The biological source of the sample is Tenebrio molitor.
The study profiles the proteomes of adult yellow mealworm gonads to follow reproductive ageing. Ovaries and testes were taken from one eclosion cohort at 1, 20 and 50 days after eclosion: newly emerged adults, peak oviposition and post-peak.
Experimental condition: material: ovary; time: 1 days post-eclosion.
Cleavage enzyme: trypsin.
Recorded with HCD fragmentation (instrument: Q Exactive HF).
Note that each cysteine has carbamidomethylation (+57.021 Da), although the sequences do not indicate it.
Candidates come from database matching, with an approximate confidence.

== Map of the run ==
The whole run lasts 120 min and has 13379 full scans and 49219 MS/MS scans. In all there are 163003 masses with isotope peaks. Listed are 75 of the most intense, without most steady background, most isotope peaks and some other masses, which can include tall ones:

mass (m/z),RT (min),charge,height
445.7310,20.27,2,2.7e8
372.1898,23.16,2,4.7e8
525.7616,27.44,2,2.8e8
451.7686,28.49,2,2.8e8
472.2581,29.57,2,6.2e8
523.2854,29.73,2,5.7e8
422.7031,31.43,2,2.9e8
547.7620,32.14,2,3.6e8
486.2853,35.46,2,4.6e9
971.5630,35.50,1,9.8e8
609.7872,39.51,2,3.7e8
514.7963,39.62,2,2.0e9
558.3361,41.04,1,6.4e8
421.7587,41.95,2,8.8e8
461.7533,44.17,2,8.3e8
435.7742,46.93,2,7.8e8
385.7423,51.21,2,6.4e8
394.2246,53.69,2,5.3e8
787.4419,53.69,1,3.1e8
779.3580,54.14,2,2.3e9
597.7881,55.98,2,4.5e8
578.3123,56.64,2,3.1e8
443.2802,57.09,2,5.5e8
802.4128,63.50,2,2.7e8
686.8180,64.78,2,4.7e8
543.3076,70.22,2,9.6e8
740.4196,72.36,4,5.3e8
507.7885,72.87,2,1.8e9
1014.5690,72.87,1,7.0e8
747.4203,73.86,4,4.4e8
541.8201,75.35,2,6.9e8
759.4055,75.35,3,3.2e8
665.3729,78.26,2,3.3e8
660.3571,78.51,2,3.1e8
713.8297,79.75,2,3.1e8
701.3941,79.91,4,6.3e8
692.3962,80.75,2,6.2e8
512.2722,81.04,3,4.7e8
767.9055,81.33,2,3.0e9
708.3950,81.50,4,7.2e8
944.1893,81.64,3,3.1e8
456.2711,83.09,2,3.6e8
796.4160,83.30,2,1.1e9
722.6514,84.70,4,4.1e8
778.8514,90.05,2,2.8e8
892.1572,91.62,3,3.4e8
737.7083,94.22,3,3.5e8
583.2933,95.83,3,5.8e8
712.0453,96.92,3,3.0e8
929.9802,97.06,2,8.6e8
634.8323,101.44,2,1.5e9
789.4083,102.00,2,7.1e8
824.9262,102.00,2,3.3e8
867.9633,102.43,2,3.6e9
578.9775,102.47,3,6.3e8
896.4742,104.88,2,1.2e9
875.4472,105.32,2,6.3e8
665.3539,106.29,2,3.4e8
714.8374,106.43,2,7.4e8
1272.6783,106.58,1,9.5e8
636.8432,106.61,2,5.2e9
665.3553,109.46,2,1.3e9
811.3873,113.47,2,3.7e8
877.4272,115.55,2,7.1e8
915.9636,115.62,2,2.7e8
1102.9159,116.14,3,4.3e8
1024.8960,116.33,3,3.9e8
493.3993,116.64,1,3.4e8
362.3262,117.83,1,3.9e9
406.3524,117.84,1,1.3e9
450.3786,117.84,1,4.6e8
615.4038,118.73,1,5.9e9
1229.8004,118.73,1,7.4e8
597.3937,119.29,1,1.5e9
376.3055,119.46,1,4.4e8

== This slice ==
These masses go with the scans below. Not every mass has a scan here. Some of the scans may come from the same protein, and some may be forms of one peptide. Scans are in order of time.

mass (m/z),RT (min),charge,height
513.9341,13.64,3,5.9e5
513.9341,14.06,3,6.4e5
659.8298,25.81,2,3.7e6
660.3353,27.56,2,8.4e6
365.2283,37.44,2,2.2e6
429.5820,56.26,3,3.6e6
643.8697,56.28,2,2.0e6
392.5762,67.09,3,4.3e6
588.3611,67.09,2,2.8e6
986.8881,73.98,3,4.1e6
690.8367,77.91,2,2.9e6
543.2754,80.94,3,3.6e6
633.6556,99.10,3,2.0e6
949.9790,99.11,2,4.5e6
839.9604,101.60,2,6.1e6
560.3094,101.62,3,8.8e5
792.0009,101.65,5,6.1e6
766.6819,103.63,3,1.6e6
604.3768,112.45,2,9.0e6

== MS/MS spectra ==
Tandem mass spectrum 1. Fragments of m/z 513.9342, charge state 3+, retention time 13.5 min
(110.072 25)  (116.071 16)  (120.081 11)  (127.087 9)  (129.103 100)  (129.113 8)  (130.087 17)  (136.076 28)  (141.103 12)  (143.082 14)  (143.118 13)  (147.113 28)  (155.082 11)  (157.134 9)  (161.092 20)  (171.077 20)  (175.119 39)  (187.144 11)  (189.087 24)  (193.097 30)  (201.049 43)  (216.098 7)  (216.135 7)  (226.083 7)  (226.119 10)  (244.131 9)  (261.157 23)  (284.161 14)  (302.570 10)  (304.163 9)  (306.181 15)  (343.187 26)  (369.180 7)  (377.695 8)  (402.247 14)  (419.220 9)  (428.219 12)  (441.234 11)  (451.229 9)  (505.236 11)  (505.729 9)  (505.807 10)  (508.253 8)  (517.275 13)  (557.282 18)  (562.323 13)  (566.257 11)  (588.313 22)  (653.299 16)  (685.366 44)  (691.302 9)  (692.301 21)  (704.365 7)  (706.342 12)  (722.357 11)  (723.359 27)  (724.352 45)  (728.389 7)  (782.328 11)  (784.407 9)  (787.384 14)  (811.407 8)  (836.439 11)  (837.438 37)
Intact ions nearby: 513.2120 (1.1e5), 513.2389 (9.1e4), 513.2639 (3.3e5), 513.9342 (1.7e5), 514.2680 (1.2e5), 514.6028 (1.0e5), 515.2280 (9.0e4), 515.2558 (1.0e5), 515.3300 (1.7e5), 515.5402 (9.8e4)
Ion assignments: {"175.119": "y1 +R", "402.247": "y3 +VQ", "517.275": "y4 +D", "588.313": "y5 +A", "685.366": "y6 +P", "343.187": "y6²⁺", "377.695": "b7²⁺", "428.219": "b8²⁺ +T", "369.180": "b7-NH3²⁺", "419.220": "b8-H2O²⁺", "129.113": "Imm-R"}
Proposed peptides:
* KGDREPATPADVQR, near certain

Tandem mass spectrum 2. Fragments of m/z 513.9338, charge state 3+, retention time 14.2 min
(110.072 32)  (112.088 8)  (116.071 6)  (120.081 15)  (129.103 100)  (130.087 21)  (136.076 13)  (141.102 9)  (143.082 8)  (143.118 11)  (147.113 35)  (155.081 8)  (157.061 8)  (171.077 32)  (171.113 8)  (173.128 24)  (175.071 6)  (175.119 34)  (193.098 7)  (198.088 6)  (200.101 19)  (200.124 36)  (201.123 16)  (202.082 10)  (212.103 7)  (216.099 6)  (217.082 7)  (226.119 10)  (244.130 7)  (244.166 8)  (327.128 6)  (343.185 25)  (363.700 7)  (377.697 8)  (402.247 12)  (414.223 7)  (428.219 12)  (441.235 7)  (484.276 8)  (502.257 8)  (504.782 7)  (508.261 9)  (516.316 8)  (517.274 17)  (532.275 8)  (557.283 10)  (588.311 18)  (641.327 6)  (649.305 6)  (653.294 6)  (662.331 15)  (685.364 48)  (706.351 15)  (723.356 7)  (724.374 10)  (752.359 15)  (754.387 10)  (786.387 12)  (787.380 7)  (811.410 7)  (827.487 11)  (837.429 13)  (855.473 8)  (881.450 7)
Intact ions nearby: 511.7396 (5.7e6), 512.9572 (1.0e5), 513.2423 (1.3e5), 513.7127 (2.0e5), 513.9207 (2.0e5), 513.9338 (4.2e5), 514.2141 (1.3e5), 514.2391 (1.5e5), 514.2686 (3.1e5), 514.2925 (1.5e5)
The same precursor as scan 1. Shared peaks include that scan's b7²⁺, b8²⁺, y1, y3, y4, y5, y6 and y6²⁺.
Ion assignments: {"175.119": "y1 +R", "402.247": "y3 +VQ", "517.274": "y4 +D", "588.311": "y5 +A", "685.364": "y6 +P", "343.185": "y6²⁺", "706.351": "y13²⁺", "754.387": "b7", "377.697": "b7²⁺", "428.219": "b8²⁺ +T", "837.429": "b8-H2O", "508.261": "p-NH3³⁺", "112.088": "Imm-R-NH3"}
Proposed peptides:
* KGDREPATPADVQR, near certain

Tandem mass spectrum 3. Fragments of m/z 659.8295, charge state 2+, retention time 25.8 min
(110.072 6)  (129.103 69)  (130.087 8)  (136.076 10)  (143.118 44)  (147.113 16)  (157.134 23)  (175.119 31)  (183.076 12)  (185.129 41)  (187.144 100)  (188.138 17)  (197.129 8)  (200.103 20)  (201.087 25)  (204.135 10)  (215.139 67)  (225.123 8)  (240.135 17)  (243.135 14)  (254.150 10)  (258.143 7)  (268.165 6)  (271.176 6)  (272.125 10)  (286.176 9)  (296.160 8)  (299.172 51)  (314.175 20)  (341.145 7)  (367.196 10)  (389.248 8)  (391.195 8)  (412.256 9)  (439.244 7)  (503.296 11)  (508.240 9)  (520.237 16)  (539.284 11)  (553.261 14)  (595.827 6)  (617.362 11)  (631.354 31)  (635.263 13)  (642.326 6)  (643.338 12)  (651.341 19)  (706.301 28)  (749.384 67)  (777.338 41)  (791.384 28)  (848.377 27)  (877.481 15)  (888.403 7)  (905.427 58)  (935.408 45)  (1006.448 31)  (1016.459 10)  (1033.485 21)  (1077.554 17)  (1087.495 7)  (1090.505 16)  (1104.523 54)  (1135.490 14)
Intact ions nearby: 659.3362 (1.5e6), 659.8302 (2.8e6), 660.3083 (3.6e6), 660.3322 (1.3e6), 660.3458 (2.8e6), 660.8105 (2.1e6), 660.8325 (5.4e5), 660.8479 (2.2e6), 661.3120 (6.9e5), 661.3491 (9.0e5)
Ion assignments: {"175.119": "y1 +R", "389.248": "y3 +TI", "503.296": "y4 +N", "631.354": "y6 +GA", "791.384": "y7 +C", "905.427": "y8 +N", "1033.485": "y9 +Q", "1104.523": "y10 +A", "215.139": "b2 +TI", "286.176": "b3 +A", "271.176": "y2-NH3", "888.403": "y8-NH3", "1016.459": "y9-NH3", "508.240": "y9-H2O²⁺", "1087.495": "y10-NH3", "197.129": "b2-H2O", "268.165": "b3-H2O", "187.144": "a2"}
Proposed peptides:
* TIAQNCGANTIR, near certain
Probable second peptide in the scan: LAEASAAADESER, charge 2, m/z 660.31; its peaks: b2 185.129, y3 391.195, y4 520.237, y5 635.263, y6 706.301, y7 777.338, y8 848.377, y9 935.408, y10 1006.448, y11 1135.490

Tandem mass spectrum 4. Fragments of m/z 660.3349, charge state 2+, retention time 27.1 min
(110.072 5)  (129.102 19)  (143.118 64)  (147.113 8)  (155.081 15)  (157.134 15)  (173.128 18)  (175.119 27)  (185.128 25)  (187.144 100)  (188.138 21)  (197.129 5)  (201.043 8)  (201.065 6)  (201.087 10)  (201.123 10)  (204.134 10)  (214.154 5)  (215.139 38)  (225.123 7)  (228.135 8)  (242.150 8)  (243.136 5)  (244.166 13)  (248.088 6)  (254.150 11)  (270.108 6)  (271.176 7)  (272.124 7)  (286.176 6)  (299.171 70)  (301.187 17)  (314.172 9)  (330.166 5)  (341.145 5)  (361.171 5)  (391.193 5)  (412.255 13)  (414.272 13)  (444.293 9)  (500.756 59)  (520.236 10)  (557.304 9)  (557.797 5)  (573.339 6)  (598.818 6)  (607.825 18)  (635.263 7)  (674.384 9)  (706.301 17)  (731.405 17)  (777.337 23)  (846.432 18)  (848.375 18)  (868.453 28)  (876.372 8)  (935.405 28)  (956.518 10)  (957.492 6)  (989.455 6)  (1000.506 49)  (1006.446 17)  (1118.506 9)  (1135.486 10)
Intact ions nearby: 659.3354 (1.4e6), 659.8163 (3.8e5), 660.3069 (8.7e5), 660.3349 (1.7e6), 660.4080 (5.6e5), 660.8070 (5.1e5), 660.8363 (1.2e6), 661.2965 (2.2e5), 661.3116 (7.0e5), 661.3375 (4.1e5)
Ion assignments: none made
Proposed peptides: no reliable match

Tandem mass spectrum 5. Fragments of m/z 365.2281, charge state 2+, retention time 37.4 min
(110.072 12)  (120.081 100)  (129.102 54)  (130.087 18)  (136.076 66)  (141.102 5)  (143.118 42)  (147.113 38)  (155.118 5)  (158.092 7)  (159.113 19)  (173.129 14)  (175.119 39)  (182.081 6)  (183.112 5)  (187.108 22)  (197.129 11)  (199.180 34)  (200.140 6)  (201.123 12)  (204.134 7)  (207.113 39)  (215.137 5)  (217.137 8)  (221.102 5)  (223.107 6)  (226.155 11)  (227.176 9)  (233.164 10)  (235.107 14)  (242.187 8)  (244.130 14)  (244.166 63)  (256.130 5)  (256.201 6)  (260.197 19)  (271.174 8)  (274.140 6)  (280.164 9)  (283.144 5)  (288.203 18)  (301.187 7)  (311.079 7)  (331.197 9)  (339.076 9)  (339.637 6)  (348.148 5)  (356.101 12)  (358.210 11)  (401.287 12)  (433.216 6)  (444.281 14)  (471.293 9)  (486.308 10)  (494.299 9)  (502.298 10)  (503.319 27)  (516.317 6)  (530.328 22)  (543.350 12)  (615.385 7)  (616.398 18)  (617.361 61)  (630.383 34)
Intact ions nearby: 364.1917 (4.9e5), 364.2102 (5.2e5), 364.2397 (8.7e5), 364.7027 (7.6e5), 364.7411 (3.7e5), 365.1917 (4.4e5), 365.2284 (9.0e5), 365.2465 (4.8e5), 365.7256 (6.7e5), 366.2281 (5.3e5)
Ion assignments: {"147.113": "y1 +K", "244.166": "y2 +P", "444.281": "y4 +SL", "543.350": "y5 +V", "630.383": "y6 +S", "187.108": "b2 +VS", "129.102": "y1-H2O", "130.087": "y1-NH3", "226.155": "y2-H2O", "159.113": "a2"}
Proposed peptides:
* VSVSLPK, very likely

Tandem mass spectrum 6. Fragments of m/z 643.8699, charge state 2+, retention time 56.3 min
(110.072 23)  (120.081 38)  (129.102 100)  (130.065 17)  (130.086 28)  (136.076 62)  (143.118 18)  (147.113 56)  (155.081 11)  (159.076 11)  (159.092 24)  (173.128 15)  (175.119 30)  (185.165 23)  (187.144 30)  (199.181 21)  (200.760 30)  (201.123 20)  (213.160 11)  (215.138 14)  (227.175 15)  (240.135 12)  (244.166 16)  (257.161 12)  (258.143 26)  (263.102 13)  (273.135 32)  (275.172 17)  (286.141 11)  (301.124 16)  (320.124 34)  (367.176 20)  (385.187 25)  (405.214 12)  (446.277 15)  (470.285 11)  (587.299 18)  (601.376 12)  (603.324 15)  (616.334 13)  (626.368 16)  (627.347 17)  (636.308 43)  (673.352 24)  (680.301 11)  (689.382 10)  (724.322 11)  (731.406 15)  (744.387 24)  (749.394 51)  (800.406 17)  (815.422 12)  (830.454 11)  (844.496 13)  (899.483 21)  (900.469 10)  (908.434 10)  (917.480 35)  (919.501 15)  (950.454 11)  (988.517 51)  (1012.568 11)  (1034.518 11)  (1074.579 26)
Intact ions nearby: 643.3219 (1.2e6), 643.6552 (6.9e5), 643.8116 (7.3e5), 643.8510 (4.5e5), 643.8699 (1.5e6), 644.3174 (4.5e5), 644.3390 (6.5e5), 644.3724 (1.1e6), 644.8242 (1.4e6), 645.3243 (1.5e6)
Ion assignments: {"147.113": "y1 +K", "275.172": "y2 +Q", "689.382": "y6", "899.483": "b9", "1012.568": "b10 +I", "129.102": "y1-H2O", "130.086": "y1-NH3", "257.161": "y2-H2O", "258.143": "y2-NH3"}
Proposed peptides:
* KGDLAISDVIQK, very likely

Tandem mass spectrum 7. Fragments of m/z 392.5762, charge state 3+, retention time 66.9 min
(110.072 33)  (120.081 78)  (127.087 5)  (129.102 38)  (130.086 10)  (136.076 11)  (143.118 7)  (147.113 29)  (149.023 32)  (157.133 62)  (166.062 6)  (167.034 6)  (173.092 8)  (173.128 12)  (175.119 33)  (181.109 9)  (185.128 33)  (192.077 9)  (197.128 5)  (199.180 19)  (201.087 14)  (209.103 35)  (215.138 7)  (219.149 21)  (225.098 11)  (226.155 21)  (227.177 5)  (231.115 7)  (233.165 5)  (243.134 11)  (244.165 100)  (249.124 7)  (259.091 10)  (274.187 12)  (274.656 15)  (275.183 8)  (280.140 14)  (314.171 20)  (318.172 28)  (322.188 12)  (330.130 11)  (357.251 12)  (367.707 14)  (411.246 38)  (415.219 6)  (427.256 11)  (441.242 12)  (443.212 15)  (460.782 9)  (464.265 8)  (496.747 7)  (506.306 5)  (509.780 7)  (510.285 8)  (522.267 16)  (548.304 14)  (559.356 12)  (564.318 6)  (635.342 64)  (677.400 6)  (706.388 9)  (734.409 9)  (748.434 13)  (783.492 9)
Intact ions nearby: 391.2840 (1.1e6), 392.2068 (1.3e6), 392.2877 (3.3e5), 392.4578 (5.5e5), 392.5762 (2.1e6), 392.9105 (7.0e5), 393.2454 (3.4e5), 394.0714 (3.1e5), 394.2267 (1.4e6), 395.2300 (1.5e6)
Ion assignments: {"147.113": "y1 +K", "244.165": "y2 +P", "357.251": "y3 +I", "783.492": "y7", "460.782": "y8²⁺ +H", "185.128": "b2 +AL", "464.265": "b5 +AHA", "706.388": "b7 +LE", "129.102": "y1-H2O", "130.086": "y1-NH3", "226.155": "y2-H2O", "506.306": "b10-H2O²⁺", "157.133": "a2", "280.140": "internal AHA", "322.188": "internal LAH", "427.256": "internal ALEI", "110.072": "Imm-H"}
Proposed peptides:
* ALAHALEIIPK, near certain
Probable second peptide in the scan: IAEELEFVSHHVR, charge 4, m/z 392.21; its peaks: y1 175.119, y2 274.187, b3 314.171, y3 411.246, b4 443.212, y4 548.304, y6 734.409

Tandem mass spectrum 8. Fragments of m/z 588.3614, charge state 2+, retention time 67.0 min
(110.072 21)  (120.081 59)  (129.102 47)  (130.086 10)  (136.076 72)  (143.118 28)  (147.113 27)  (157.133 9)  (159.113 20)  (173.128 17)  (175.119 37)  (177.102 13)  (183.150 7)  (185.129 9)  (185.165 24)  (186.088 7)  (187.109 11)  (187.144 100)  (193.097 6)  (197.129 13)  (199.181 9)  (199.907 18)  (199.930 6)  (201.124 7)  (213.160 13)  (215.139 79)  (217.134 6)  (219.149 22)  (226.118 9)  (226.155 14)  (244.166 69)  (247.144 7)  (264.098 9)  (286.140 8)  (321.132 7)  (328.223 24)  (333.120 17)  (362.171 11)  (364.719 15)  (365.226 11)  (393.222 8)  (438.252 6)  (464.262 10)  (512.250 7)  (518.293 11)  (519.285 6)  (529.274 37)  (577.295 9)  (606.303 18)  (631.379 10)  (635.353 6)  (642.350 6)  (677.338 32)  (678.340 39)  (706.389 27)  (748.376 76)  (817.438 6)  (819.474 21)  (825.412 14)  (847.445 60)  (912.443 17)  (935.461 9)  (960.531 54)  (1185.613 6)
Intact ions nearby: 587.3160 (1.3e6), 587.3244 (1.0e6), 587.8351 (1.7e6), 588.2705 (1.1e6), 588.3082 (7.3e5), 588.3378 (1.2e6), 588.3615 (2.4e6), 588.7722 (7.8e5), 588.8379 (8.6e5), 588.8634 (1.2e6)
The same neutral mass as scan 7, in a different charge state and at about the same time. Recurring here: that scan's b2, b5, b7, y1 and y2.
Ion assignments: {"147.113": "y1 +K", "244.166": "y2 +P", "185.129": "b2 +AL", "393.222": "b4 +AH", "464.262": "b5 +A", "706.389": "b7 +LE", "819.474": "b8 +I", "129.102": "y1-H2O", "130.086": "y1-NH3", "226.155": "y2-H2O", "157.133": "a2", "110.072": "Imm-H"}
Proposed peptides:
* ALAHALEIIPK, near certain

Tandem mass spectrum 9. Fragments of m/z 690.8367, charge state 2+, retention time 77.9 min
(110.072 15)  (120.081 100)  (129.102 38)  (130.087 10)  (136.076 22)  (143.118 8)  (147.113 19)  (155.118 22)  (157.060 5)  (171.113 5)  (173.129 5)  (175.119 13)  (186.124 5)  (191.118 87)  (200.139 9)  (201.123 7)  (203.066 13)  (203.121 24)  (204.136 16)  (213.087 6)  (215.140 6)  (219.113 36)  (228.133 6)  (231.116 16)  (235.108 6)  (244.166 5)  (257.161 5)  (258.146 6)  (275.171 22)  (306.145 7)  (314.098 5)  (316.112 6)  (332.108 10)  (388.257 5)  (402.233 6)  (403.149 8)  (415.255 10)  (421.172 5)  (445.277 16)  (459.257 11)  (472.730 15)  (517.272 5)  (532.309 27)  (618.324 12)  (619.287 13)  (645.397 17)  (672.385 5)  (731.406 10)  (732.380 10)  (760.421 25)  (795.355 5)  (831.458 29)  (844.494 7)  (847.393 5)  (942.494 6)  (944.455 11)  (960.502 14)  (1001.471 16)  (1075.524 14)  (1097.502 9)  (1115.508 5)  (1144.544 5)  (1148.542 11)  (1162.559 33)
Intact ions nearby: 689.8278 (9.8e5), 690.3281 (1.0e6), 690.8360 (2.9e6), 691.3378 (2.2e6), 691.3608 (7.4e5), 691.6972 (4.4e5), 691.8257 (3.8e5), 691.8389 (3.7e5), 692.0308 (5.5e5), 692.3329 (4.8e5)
Ion assignments: {"147.113": "y1 +K", "204.136": "y2 +G", "275.171": "y3 +A", "388.257": "y4 +L", "445.277": "y5 +G", "532.309": "y6 +S", "645.397": "y7 +L", "760.421": "y8 +D", "831.458": "y9 +A", "960.502": "y10 +E", "1075.524": "y11 +D", "1162.559": "y12 +S", "219.113": "b2 +AF", "306.145": "b3 +S", "421.172": "b4 +D", "129.102": "y1-H2O", "130.087": "y1-NH3", "186.124": "y2-H2O", "257.161": "y3-H2O", "258.146": "y3-NH3", "942.494": "y10-H2O", "1144.544": "y12-H2O", "191.118": "a2", "143.118": "internal GL-CO", "171.113": "internal GL", "173.129": "internal LS-CO", "201.123": "internal LS", "203.066": "internal SD", "235.108": "internal FS", "314.098": "internal SDE-H2O", "316.112": "internal DEA", "332.108": "internal SDE", "403.149": "internal SDEA", "120.081": "Imm-F"}
Proposed peptides:
* AFSDEADLSGLAGK, near certain

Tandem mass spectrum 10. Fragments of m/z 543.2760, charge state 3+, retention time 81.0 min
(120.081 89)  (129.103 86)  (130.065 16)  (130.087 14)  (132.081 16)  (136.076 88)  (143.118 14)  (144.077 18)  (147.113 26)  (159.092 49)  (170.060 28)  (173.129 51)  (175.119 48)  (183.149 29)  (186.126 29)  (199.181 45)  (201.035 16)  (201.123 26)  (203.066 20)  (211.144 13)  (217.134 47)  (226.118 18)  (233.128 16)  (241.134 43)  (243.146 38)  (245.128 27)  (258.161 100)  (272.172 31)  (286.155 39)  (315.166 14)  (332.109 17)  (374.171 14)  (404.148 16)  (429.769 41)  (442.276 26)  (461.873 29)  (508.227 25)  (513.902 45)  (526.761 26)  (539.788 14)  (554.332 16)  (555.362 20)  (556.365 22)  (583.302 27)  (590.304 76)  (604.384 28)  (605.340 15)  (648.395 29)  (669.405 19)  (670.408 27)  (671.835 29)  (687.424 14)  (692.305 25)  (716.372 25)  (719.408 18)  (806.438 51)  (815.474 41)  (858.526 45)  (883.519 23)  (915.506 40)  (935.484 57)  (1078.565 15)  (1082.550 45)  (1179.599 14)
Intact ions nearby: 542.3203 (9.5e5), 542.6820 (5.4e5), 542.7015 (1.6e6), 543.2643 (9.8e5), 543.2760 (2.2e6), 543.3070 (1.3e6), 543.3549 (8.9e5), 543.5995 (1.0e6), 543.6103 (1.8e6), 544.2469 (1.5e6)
Ion assignments: {"175.119": "y1 +R", "604.384": "y5", "719.408": "y6 +D", "806.438": "y7 +S", "935.484": "y8 +E", "1082.550": "y9 +F", "1179.599": "y10 +P", "590.304": "y10²⁺", "671.835": "y11²⁺ +Y", "286.155": "b2 +WV", "258.161": "a2", "332.109": "internal ESD", "374.171": "internal PFE", "120.081": "Imm-F", "136.076": "Imm-Y", "159.092": "Imm-W"}
Proposed peptides:
* WVYPFESDSTIKR, near certain

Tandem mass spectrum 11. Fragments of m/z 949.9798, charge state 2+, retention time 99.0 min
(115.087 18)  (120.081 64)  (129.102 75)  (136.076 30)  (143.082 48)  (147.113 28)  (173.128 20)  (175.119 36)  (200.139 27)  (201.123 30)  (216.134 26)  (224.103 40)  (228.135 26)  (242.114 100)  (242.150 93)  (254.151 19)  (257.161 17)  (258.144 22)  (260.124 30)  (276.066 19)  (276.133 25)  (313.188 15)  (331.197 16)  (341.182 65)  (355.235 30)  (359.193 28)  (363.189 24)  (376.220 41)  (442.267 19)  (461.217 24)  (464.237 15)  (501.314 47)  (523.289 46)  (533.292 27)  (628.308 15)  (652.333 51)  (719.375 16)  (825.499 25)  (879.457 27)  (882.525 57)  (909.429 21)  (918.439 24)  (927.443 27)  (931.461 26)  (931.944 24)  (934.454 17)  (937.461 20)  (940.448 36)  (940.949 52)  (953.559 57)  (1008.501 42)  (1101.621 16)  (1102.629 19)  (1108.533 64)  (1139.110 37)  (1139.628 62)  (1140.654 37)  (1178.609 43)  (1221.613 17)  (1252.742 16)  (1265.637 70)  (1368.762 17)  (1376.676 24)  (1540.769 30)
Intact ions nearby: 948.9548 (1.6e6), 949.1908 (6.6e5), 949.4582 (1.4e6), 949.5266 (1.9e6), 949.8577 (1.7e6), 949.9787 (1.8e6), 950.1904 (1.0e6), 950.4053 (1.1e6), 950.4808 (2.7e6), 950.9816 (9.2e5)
Ion assignments: {"147.113": "y1 +K", "376.220": "y3 +TQ", "523.289": "y4 +F", "652.333": "y5 +E", "879.457": "y7 +NI", "1008.501": "y8 +E", "1178.609": "y10 +GI", "1265.637": "y11 +S", "1540.769": "y13 +FQ", "260.124": "b3 +AST", "359.193": "b4 +V", "1376.676": "b13", "129.102": "y1-H2O", "257.161": "y2-H2O", "258.144": "y2-NH3", "242.114": "b3-H2O", "341.182": "b4-H2O", "331.197": "a4", "120.081": "Imm-F"}
Proposed peptides:
* ASTVFQSGIENIEFTQK, near certain

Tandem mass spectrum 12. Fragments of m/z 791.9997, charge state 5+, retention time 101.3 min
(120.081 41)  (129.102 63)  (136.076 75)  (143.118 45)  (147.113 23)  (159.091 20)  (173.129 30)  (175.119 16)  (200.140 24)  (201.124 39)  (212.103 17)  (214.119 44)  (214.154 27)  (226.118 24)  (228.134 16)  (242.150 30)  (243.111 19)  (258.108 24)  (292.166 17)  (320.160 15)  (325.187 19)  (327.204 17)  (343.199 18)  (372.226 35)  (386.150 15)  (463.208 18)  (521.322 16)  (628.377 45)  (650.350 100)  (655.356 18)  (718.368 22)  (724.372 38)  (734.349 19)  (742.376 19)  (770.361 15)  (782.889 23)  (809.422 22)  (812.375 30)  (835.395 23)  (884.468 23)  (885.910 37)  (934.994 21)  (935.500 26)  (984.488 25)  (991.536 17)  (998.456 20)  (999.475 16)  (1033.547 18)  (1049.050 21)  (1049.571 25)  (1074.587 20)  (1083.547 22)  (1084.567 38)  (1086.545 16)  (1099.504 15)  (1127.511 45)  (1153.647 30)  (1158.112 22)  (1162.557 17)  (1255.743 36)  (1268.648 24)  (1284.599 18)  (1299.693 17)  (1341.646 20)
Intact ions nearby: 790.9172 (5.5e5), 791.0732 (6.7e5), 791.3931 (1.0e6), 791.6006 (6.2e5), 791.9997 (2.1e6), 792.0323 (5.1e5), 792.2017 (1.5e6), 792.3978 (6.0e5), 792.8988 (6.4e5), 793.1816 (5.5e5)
Ion assignments: none made
Proposed peptides: no peptide assigned

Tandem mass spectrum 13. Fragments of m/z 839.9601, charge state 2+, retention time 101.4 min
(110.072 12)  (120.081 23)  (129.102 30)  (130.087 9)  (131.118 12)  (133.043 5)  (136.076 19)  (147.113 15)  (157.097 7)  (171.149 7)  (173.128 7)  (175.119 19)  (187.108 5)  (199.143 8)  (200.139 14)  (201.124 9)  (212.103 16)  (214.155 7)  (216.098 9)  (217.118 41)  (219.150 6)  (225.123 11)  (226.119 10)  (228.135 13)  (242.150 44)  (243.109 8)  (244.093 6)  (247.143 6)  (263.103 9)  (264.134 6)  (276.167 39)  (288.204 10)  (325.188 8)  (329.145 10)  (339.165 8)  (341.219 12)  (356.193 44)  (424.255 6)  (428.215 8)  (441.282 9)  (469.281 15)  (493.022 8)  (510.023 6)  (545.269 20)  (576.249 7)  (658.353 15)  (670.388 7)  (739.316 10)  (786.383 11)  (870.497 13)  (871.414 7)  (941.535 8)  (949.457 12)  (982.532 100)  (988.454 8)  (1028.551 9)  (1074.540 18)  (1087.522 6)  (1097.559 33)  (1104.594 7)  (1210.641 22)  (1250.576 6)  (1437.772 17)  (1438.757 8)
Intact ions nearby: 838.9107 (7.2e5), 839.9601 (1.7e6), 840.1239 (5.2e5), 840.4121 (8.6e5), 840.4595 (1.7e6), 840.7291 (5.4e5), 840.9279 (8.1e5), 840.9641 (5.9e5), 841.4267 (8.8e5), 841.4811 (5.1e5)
Ion assignments: {"175.119": "y1 +R", "276.167": "y2 +T", "545.269": "y5 +GPD", "658.353": "y6 +L", "982.532": "y9 +PNI", "1097.559": "y10 +D", "1210.641": "y11 +I", "1437.772": "y13 +NL", "242.150": "b2 +IQ", "356.193": "b3 +N", "469.281": "b4 +L", "225.123": "b2-NH3", "339.165": "b3-NH3", "214.155": "a2", "441.282": "a4", "200.139": "internal NL-CO", "212.103": "internal PN", "228.135": "internal NL", "243.109": "internal QN", "325.188": "internal PNI", "341.219": "internal NLI"}
Proposed peptides:
* IQNLIDPNILGPDTR, near certain

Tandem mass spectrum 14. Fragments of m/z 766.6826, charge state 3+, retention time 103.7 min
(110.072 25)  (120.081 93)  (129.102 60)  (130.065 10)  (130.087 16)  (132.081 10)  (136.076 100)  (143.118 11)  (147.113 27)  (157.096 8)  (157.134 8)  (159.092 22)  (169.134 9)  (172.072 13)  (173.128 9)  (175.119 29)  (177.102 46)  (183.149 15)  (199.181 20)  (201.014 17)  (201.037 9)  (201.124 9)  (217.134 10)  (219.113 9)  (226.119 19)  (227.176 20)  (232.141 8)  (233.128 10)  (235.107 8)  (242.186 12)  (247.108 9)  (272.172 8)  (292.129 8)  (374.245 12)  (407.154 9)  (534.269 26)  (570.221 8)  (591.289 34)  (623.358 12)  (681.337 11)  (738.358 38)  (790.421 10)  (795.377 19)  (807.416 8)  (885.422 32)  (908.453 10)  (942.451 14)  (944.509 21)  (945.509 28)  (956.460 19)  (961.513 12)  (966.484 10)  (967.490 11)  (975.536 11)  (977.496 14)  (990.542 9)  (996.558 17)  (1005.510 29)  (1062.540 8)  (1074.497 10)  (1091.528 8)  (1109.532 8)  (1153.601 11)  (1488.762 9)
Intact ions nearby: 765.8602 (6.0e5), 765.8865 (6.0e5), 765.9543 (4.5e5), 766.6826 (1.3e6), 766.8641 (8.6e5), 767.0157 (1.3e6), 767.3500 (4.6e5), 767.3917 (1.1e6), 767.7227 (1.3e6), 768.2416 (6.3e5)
Ion assignments: none made
Proposed peptides: no reliable match

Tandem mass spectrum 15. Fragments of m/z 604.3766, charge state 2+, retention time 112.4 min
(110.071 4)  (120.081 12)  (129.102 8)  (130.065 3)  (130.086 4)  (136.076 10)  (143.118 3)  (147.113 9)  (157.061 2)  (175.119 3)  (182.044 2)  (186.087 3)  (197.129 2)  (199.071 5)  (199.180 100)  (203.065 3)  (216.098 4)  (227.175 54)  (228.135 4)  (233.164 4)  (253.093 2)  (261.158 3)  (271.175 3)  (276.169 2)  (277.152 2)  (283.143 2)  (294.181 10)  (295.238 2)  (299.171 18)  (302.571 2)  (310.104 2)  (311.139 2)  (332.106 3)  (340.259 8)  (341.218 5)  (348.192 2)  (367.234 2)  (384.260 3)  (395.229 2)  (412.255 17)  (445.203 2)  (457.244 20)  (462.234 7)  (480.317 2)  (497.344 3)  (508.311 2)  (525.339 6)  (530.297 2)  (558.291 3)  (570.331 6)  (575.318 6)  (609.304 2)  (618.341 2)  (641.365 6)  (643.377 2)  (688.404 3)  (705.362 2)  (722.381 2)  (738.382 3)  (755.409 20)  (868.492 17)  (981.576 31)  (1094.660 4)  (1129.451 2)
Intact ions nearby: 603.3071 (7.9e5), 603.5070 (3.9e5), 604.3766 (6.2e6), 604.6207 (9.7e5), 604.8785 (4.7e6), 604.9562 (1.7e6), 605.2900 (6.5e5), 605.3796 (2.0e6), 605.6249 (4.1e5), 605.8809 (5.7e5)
Ion assignments: {"147.113": "y1 +K", "294.181": "y2 +F", "457.244": "y3 +Y", "570.331": "y4 +L", "641.365": "y5 +A", "755.409": "y6 +N", "868.492": "y7 +I", "981.576": "y8 +L", "1094.660": "y9 +I", "227.175": "b2 +II", "340.259": "b3 +L", "129.102": "y1-H2O", "130.086": "y1-NH3", "276.169": "y2-H2O", "277.152": "y2-NH3", "738.382": "y6-NH3", "199.180": "a2", "186.087": "internal NA", "228.135": "internal IN", "283.143": "internal YF-CO", "299.171": "internal INA", "311.139": "internal YF", "341.218": "internal LIN", "348.192": "internal ALY", "412.255": "internal LINA", "462.234": "internal NALY", "120.081": "Imm-F", "136.076": "Imm-Y"}
Proposed peptides:
* IILINALYFK, near certain

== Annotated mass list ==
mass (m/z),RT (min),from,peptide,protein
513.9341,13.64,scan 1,KGDREPATPADVQR,T-complex protein 1 subunit gamma (A0A8J6L8R5)
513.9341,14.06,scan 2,KGDREPATPADVQR,T-complex protein 1 subunit gamma (A0A8J6L8R5)
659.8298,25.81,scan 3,TIAQNCGANTIR,T-complex protein 1 subunit gamma (A0A8J6L8R5)
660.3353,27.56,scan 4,unknown,-
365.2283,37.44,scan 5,VSVSLPK,Uncharacterized protein (A0A8J6HF62)
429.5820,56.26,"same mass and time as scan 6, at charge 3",KGDLAISDVIQK,Uncharacterized protein (A0A8J6HF62)
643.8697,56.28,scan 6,KGDLAISDVIQK,Uncharacterized protein (A0A8J6HF62)
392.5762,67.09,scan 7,ALAHALEIIPK,T-complex protein 1 subunit gamma (A0A8J6L8R5)
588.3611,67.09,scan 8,ALAHALEIIPK,T-complex protein 1 subunit gamma (A0A8J6L8R5)
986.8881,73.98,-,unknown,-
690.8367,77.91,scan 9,AFSDEADLSGLAGK,Uncharacterized protein (A0A8J6HF62)
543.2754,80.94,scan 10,WVYPFESDSTIKR,Uncharacterized protein (A0A8J6HF62)
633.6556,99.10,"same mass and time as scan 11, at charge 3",ASTVFQSGIENIEFTQK,Uncharacterized protein (A0A8J6HF62)
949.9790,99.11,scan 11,ASTVFQSGIENIEFTQK,Uncharacterized protein (A0A8J6HF62)
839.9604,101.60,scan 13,IQNLIDPNILGPDTR,Uncharacterized protein (A0A8J6HF62)
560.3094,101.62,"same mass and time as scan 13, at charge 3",IQNLIDPNILGPDTR,Uncharacterized protein (A0A8J6HF62)
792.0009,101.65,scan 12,unknown,-
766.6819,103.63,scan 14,unknown,-
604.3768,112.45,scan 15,IILINALYFK,Uncharacterized protein (A0A8J6HF62)

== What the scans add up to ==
- Scans 1, 2, 3, 7 and 8: 3 peptides of T-complex protein 1 subunit gamma (GEV33_011656, A0A8J6L8R5). These scans cover residues 32-54 and 126-139 of its 145 residues.
- Scans 5, 6, 9, 10, 11, 13 and 15: 7 peptides of Uncharacterized protein (GEV33_009477, A0A8J6HF62). These scans cover residues 92-108, 127-151, 154-166, 243-249 and 270-295 of its 429 residues.